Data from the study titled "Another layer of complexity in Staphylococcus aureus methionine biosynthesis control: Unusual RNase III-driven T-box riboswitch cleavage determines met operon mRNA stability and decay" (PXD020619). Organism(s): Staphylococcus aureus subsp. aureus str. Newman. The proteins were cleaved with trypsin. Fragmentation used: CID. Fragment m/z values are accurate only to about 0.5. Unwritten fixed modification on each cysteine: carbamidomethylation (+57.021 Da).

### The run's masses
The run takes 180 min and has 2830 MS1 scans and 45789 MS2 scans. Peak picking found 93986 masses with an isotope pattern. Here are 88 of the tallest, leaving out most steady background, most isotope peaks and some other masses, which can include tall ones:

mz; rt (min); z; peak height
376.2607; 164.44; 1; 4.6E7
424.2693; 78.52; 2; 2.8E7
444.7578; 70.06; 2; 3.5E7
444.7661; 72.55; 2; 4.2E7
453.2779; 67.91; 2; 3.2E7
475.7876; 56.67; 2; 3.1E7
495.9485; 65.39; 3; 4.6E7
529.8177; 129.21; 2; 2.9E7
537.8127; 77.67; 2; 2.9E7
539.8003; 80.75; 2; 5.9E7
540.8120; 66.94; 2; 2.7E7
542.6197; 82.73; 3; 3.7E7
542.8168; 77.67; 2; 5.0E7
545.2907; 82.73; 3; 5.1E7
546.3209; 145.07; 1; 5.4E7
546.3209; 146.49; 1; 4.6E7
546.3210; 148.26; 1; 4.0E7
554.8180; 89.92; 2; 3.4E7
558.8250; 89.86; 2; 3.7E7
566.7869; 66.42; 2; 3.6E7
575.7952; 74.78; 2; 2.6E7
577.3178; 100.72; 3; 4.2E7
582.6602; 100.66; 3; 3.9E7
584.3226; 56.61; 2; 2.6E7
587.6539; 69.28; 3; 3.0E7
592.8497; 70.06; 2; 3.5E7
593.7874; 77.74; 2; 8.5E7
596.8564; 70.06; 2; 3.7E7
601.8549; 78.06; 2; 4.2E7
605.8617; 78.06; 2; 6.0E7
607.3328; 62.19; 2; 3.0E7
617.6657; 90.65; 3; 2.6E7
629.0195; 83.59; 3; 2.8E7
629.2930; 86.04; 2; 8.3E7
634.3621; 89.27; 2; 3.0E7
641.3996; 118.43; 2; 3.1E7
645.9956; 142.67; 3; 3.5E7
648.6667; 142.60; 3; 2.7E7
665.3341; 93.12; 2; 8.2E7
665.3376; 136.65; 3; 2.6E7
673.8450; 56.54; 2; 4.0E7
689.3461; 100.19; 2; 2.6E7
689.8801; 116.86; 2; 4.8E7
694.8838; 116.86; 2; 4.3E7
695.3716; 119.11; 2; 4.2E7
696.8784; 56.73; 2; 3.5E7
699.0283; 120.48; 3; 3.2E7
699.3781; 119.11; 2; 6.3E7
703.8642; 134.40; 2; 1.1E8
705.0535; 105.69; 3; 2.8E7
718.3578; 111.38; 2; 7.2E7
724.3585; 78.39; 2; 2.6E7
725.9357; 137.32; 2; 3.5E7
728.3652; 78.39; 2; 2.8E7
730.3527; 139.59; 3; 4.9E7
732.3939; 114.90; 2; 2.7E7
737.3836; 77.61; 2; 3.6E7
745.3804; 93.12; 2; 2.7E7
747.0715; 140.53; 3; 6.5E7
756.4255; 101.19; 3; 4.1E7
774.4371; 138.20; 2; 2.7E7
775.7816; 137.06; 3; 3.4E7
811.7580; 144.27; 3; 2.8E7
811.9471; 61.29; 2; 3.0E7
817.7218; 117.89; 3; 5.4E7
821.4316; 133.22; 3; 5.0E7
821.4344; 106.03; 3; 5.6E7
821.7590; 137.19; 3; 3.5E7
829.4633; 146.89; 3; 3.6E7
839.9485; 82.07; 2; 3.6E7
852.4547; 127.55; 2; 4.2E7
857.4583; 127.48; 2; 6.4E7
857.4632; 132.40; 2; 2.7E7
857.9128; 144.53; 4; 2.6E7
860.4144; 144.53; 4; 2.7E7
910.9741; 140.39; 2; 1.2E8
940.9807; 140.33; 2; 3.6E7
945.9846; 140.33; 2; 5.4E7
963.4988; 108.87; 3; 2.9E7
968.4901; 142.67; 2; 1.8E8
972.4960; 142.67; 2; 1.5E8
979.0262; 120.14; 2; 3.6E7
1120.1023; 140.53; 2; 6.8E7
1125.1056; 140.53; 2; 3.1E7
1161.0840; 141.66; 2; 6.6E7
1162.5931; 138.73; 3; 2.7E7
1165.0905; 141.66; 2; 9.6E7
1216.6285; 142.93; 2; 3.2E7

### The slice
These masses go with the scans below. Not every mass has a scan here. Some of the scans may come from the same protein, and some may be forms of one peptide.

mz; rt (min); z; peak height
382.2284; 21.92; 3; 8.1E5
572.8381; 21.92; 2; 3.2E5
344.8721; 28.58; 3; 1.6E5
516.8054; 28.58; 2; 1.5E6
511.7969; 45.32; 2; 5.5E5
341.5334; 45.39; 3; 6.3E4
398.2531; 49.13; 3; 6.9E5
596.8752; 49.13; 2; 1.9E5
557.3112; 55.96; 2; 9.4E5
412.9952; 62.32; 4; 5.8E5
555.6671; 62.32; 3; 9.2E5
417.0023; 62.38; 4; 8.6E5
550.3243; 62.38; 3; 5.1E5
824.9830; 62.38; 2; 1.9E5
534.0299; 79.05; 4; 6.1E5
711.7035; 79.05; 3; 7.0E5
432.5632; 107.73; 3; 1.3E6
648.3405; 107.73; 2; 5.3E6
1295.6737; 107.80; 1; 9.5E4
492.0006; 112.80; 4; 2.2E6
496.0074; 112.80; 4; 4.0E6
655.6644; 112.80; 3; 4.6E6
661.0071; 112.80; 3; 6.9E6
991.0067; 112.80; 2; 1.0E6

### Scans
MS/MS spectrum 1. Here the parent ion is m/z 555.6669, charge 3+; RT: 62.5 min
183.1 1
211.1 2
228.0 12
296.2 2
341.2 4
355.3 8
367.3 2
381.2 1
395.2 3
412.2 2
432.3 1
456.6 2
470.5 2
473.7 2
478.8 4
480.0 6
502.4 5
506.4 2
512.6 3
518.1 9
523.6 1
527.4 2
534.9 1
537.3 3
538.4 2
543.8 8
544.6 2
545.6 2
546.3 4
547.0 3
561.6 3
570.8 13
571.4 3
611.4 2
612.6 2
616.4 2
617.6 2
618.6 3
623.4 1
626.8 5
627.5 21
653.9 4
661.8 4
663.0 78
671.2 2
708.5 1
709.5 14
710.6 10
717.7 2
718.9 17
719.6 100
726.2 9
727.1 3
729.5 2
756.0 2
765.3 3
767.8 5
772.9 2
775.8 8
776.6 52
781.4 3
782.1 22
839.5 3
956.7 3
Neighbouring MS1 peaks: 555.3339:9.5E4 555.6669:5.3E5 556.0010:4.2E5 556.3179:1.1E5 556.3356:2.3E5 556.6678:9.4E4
Candidate peptides:
* INIAIHTGK[Label:13C(6)15N(2)]PGMVIGK[Label:13C(6)15N(2)] (confidence 99%)
Source protein: Small ribosomal subunit protein uS3 (rpsC, A6QJ86)
Labelled peaks: y14^2 at 719.6, y13^2 at 663.0, y15^2 at 776.6, y12^2 at 627.5, y7 at 709.5, y11^2 at 570.8, b2 at 228.0, y15^3 or b10-18^2 at 518.1, y7^2 at 355.3, y10^2 at 502.4, b3 at 341.2, b9^2 at 478.8, y5-18 at 537.3, b4-17 at 395.2, b9 at 956.7, b13^2 at 671.2

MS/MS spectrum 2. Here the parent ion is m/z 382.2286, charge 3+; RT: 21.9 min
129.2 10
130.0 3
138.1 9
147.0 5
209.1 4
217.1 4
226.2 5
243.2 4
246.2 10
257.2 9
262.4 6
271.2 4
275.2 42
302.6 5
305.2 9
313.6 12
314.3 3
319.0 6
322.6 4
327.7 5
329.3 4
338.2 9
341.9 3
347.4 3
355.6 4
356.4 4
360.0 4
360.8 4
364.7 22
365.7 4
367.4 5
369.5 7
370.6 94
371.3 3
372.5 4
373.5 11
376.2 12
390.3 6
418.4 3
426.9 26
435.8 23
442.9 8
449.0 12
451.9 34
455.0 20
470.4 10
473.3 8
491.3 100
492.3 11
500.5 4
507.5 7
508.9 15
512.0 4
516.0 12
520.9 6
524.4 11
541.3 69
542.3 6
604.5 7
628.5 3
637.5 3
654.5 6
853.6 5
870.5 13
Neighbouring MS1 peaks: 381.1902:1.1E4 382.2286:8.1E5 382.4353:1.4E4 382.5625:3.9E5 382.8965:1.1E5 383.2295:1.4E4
Candidate peptides:
* NKLNALTDKK (confidence 99%)
Source protein: Small ribosomal subunit protein uS3 (rpsC, A6QJ86)
Labelled peaks: y4 at 491.3, b5 at 541.3, y2 at 275.2, y8^2 at 451.9, b8-18^2 at 426.9, b8^2 at 435.8, b8 at 870.5, y9^2 at 516.0, precursor-18^3 at 376.2, y4 isotope at 492.3, b4 at 470.4, y4^2 at 246.2, y2^2 at 138.1, y6^2 or b3-18 at 338.2, y2-18 at 257.2, y4-18 at 473.3, y5 at 604.5, b5 isotope at 542.3, b6 at 654.5, y3 at 390.3, b6^2 at 327.7, y1 at 147.0, b2 at 243.2, b5^2 at 271.2, b3 at 356.4

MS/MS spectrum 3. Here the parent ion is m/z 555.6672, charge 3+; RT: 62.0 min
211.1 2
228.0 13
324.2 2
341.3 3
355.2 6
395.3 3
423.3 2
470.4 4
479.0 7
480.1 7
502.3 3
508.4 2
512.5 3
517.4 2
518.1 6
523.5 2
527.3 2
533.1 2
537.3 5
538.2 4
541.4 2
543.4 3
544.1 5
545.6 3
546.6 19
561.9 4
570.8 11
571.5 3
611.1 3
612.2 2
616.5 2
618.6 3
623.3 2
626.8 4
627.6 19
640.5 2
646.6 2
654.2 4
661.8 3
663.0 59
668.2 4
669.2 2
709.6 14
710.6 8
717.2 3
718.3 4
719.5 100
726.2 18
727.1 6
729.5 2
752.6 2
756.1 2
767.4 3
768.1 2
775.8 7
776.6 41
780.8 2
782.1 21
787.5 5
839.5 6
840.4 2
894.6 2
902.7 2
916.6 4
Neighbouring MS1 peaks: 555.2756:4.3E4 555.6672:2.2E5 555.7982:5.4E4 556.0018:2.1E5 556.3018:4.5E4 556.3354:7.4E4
The same precursor as scan 1 and at about the same time. Recurring here: that scan's b9^2, y7, y10^2, y11^2, y12^2, y13^2, y14^2 and y15^2.
Candidate peptides:
* INIAIHTGK[Label:13C(6)15N(2)]PGMVIGK[Label:13C(6)15N(2)] (confidence 99%)
Source protein: Small ribosomal subunit protein uS3 (rpsC, A6QJ86)
Labelled peaks: y14^2 at 719.5, y13^2 at 663.0, y15^2 at 776.6, y12^2 at 627.6, y7 at 709.6, b2 at 228.0, y11^2 at 570.8, y7 isotope at 710.6, b9^2 at 479.0, b3 at 341.3, y10^2 at 502.3, b4-17 at 395.3, b2-17 at 211.1

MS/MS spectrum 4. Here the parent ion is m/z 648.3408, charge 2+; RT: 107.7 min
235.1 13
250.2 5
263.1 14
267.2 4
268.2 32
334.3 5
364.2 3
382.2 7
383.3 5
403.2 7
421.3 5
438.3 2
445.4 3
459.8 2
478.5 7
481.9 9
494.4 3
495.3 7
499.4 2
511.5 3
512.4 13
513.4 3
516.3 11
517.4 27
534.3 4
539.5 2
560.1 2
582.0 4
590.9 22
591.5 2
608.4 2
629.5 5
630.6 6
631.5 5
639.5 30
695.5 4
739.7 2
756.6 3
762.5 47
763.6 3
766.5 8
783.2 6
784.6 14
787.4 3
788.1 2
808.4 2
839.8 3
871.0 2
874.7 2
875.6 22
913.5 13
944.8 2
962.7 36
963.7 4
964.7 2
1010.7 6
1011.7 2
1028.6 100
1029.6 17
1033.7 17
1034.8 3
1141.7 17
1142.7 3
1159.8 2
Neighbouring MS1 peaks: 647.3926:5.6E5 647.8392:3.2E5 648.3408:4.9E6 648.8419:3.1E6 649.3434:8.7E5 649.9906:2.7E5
Candidate peptides:
* DFASLLHEDLK[Label:13C(6)15N(2)] (confidence 99%)
Source protein: Small ribosomal subunit protein uS3 (rpsC, A6QJ86)
Labelled peaks: b9 at 1028.6, y6 at 762.5, y8 at 962.7, y2 at 268.2, precursor-18^2 at 639.5, y9^2 or b5-17 at 517.4, y10^2 at 590.9, y7 at 875.6, b9 isotope at 1029.6, b10 at 1141.7, y9 at 1033.7, b7 at 784.6, b2 at 263.1, y4 at 512.4, a2 at 235.1, b8 at 913.5, b5-18 at 516.3, y8^2 at 481.9, b7-18 at 766.5, b4-18 at 403.2, y4-17 at 495.3, b3 at 334.3, b4 at 421.3, b6-18 at 629.5, y3 at 383.3, y2-18 at 250.2, b5 at 534.3, y8 isotope at 963.7, y4 isotope at 513.4, y4-18 at 494.4, y9 isotope at 1034.8, y6 isotope at 763.6, b10 isotope at 1142.7

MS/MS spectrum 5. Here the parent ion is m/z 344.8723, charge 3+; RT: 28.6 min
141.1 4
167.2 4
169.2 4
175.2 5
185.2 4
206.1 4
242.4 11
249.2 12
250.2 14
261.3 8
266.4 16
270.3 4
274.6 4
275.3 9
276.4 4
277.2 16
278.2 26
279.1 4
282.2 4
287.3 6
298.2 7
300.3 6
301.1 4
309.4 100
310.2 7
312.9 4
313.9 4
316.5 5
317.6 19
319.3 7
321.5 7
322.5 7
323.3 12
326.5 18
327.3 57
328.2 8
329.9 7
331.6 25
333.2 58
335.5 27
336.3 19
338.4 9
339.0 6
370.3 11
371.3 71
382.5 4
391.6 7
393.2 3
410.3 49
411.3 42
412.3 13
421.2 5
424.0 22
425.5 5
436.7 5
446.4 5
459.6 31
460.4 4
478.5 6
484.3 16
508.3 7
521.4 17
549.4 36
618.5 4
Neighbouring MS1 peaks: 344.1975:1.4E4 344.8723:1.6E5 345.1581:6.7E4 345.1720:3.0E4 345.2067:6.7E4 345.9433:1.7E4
Candidate peptides:
* NK[Label:13C(6)15N(2)]LNALTDK[Label:13C(6)15N(2)] (confidence 95%)
Source protein: Small ribosomal subunit protein uS3 (rpsC, A6QJ86)
Labelled peaks: y3 at 371.3, b5 at 549.4, y8^2 at 459.6, y6^2 at 335.5, y5^2 at 278.2, b6^2 at 331.6, b5-18^2 at 266.4, y4 at 484.3, b5^2 at 275.3, y2 at 270.3

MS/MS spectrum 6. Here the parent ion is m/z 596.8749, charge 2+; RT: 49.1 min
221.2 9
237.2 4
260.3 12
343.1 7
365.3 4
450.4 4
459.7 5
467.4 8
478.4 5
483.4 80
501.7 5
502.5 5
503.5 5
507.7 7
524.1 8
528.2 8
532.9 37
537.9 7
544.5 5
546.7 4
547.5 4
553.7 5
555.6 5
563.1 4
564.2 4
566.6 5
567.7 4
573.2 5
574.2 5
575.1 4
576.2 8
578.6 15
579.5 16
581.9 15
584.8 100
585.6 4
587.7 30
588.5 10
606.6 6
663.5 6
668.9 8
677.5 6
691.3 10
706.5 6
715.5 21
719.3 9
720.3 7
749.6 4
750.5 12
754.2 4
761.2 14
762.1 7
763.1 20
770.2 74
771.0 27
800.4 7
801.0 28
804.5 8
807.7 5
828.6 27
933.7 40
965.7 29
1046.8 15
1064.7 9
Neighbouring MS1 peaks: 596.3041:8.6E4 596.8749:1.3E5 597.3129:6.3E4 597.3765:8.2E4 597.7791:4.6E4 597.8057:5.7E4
Candidate peptides:
* KVHINVIEIK (confidence 99%)
Source protein: Small ribosomal subunit protein uS3 (rpsC, A6QJ86)
Labelled peaks: y8^2 at 483.4, b8 at 933.7, y9^2 at 532.9, precursor-18^2 at 587.7, y8 at 965.7, y7 at 828.6, y6 at 715.5, b9 at 1046.8, y2 at 260.3, y9 at 1064.7, b9^2 or y9-18^2 at 524.1, b7 at 804.5, a6 at 663.5, y4 at 502.5, b4 at 478.4, a4 at 450.4, b3 at 365.3

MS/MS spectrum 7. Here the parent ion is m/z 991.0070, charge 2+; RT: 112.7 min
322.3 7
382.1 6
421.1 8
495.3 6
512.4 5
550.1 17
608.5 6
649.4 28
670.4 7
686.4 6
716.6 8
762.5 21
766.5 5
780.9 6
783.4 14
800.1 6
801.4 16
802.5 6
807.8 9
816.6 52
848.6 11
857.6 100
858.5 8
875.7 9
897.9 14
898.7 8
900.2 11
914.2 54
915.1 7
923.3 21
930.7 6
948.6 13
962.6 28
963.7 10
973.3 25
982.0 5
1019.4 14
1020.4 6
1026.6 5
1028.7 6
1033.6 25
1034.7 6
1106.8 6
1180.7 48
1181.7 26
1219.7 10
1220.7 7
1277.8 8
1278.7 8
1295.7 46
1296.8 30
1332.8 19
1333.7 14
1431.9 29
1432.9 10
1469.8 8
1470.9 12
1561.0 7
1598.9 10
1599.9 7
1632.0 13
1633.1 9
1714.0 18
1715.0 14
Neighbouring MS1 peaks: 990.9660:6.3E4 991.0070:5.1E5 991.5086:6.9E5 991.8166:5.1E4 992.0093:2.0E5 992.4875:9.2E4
Relative to scan 4, the neutral mass is about 685.33 Da heavier. Recurring here: that scan's y4, y6, y7, y8 and y9. Moved by the same mass: scan 4's b2 to 948.6 (b7 here), b3 to 1019.4 (b8 here), b4 to 1106.8 (b9 here), b5 to 1219.7 (b10 here), b7 to 1469.8 (b12 here).
Candidate peptides:
* WYAEK[Label:13C(6)15N(2)]DFASLLHEDLK[Label:13C(6)15N(2)] (confidence 99%)
Source protein: Small ribosomal subunit protein uS3 (rpsC, A6QJ86)
Labelled peaks: b14^2 or y7-18 at 857.6, b15^2 at 914.2, y14^2 at 816.6, y10 at 1180.7, y11 at 1295.7, y11 isotope at 1296.8, y12 at 1431.9, y5 at 649.4, y8 at 962.6, y10 isotope at 1181.7, y9 at 1033.6, y6 at 762.5, b11 at 1332.8, b14 at 1714.0, b6 at 801.4, b8 at 1019.4, b6-18 at 783.4, y15^2 at 897.9, b11 isotope at 1333.7, b14 isotope at 1715.0, y14 at 1632.0, b7 at 948.6, y8 isotope at 963.7, b10 at 1219.7, y12 isotope at 1432.9, b13 at 1598.9, y14 isotope at 1633.1, y7 at 875.7, b12 at 1469.8, b3 at 421.1, y11-18 at 1277.8, y12^2 at 716.6, y13 at 1561.0, a2 at 322.3, b13 isotope at 1599.9, b10 isotope at 1220.7, b9 at 1106.8, b8 isotope at 1020.4, y9 isotope at 1034.7, b5 at 686.4, y13^2 at 780.9, b6 isotope at 802.5, b13^2 at 800.1, y4-17 at 495.3, precursor-18^2 at 982.0, y4 at 512.4

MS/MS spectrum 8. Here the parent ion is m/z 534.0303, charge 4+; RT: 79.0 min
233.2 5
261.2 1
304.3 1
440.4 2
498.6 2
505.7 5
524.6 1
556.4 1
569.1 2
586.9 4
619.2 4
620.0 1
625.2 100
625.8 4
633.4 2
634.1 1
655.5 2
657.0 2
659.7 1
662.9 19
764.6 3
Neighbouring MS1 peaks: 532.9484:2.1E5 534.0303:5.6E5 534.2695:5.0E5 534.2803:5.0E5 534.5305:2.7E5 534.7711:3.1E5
Candidate peptides:
* FIDNELK[Label:13C(6)15N(2)]EASVSHVEIER[Label:13C(6)15N(4)] (confidence 99%)
Source protein: Small ribosomal subunit protein uS3 (rpsC, A6QJ86)
Labelled peaks: y16^3 at 625.2, a2 at 233.2, y13^3 at 505.7, b5 at 619.2, y15^3 at 586.9

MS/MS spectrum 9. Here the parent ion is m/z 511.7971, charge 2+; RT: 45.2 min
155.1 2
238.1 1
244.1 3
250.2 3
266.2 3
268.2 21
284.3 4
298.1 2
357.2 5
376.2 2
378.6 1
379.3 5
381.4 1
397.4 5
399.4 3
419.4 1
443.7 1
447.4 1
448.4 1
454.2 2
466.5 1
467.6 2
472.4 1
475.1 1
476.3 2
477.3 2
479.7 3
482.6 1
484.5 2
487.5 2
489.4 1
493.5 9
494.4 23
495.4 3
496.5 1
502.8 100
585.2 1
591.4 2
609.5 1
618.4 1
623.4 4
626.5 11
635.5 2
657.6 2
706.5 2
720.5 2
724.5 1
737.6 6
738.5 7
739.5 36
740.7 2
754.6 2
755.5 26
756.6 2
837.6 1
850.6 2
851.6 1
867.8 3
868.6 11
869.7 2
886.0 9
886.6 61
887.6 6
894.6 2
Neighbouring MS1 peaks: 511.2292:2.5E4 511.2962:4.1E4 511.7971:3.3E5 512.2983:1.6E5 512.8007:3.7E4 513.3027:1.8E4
Candidate peptides:
* K[Label:13C(6)15N(2)]FIDNELK[Label:13C(6)15N(2)] (confidence 99%)
Source protein: Small ribosomal subunit protein uS3 (rpsC, A6QJ86)
Labelled peaks: precursor-18^2 at 502.8, y7 at 886.6, y6 at 739.5, b6 at 755.5, b4-18 or y4-17 at 494.4, y2 at 268.2, b7 at 868.6, y5 or b5 at 626.5, y4-18 at 493.5, b6-17 at 738.5, b6-18 at 737.6, y7 isotope at 887.6, b2 at 284.3, b2-18 at 266.2, y2-18 at 250.2, b7-18 at 850.6, b6 isotope at 756.6, y1 at 155.1, b7 isotope at 869.7, y6 isotope at 740.7

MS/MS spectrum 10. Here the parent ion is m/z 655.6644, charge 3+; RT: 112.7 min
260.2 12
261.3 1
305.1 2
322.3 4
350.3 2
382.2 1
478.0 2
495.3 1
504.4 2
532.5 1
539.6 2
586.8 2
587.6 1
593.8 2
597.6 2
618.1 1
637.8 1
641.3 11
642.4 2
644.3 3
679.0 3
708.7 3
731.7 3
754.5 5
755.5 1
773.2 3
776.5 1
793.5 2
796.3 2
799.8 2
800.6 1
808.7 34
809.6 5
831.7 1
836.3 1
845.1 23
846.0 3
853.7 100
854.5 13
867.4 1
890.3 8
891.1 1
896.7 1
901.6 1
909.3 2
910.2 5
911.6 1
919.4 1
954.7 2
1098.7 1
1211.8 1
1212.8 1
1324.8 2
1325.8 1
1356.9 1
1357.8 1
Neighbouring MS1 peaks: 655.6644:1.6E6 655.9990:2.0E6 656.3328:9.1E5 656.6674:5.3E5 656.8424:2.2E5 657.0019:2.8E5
Against scan 7, this peptide measures about 16.03 Da lighter. Moved by the same mass, divided by the ion's charge: that scan's y12^2 to 708.7, y13^2 to 773.2, y14^2 to 808.7, y15^2 to 890.3.
Candidate peptides:
* WYAEKDFASLLHEDLK (confidence 99%)
Source protein: Small ribosomal subunit protein uS3 (rpsC, A6QJ86)
Labelled peaks: b14^2 at 853.7, y14^2 at 808.7, y2 at 260.2, y5 at 641.3, y15^2 at 890.3, y6 at 754.5, b15^2 at 910.2, a2 at 322.3, b12^2 at 731.7, y11^2 at 644.3, y13^2 at 773.2, y12^2 at 708.7, y8 at 954.7, y10^2 at 586.8, y8^2 at 478.0, b11 at 1324.8, y5 isotope at 642.4, b11 isotope at 1325.8, y6 isotope at 755.5

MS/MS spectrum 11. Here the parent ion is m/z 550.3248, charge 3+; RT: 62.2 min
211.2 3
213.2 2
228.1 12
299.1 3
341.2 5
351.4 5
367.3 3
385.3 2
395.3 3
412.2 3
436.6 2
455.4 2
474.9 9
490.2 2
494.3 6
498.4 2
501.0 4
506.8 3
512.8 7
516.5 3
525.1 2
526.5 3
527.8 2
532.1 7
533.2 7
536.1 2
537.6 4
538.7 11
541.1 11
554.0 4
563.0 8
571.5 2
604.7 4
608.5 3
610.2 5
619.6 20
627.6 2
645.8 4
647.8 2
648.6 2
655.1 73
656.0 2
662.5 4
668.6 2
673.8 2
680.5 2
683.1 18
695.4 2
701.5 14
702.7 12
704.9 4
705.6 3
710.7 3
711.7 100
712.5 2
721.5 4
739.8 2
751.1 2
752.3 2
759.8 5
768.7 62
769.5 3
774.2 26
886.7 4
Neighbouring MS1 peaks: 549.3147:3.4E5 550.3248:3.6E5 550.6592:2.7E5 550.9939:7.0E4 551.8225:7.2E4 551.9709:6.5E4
Against scan 1, the neutral mass is about 16.03 Da lighter. Shared peaks include scan 1's b2 and b3. Moved by the same mass, divided by the ion's charge: scan 1's y11^2 to 563.0, y12^2 to 619.6, y13^2 to 655.1, y14^2 to 711.7, y15^2 to 768.7.
Candidate peptides:
* INIAIHTGKPGMVIGK (confidence 99%)
Source protein: Small ribosomal subunit protein uS3 (rpsC, A6QJ86)
Labelled peaks: y14^2 at 711.7, y13^2 at 655.1, y15^2 at 768.7, y12^2 at 619.6, y7 at 701.5, b2 at 228.1, b9^2 or y14^3 at 474.9, y11^2 at 563.0, b3 at 341.2, b6 at 662.5, b4-17 at 395.3

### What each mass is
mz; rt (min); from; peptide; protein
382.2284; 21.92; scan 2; NKLNALTDKK; rpsC
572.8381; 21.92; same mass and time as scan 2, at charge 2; NKLNALTDKK; rpsC
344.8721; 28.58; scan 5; NK[Label:13C(6)15N(2)]LNALTDK[Label:13C(6)15N(2)]; rpsC
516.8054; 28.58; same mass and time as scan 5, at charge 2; NK[Label:13C(6)15N(2)]LNALTDK[Label:13C(6)15N(2)]; rpsC
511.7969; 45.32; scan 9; K[Label:13C(6)15N(2)]FIDNELK[Label:13C(6)15N(2)]; rpsC
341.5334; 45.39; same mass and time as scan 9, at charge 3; K[Label:13C(6)15N(2)]FIDNELK[Label:13C(6)15N(2)]; rpsC
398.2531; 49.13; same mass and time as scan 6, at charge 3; KVHINVIEIK; rpsC
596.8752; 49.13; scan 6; KVHINVIEIK; rpsC
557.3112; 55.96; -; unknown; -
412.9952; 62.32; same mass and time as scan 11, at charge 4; INIAIHTGKPGMVIGK; rpsC
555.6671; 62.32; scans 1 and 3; INIAIHTGK[Label:13C(6)15N(2)]PGMVIGK[Label:13C(6)15N(2)]; rpsC
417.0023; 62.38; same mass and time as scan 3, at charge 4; INIAIHTGK[Label:13C(6)15N(2)]PGMVIGK[Label:13C(6)15N(2)]; rpsC
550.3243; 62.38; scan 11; INIAIHTGKPGMVIGK; rpsC
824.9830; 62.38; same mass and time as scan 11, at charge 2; INIAIHTGKPGMVIGK; rpsC
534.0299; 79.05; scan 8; FIDNELK[Label:13C(6)15N(2)]EASVSHVEIER[Label:13C(6)15N(4)]; rpsC
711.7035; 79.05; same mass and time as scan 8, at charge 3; FIDNELK[Label:13C(6)15N(2)]EASVSHVEIER[Label:13C(6)15N(4)]; rpsC
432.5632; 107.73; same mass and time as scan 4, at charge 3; DFASLLHEDLK[Label:13C(6)15N(2)]; rpsC
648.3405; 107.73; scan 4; DFASLLHEDLK[Label:13C(6)15N(2)]; rpsC
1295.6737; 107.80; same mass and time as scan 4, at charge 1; DFASLLHEDLK[Label:13C(6)15N(2)]; rpsC
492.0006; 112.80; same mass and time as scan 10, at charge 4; WYAEKDFASLLHEDLK; rpsC
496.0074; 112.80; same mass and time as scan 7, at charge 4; WYAEK[Label:13C(6)15N(2)]DFASLLHEDLK[Label:13C(6)15N(2)]; rpsC
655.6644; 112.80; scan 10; WYAEKDFASLLHEDLK; rpsC
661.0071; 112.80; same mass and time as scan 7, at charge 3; WYAEK[Label:13C(6)15N(2)]DFASLLHEDLK[Label:13C(6)15N(2)]; rpsC
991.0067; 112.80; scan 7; WYAEK[Label:13C(6)15N(2)]DFASLLHEDLK[Label:13C(6)15N(2)]; rpsC

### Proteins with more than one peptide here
- Scans 1, 2, 3, 4, 5, 6, 7, 8, 9, 10 and 11: 8 peptides of Small ribosomal subunit protein uS3 (rpsC, A6QJ86). These scans cover residues 22-37, 40-58, 63-78 and 88-106 of its 217 residues.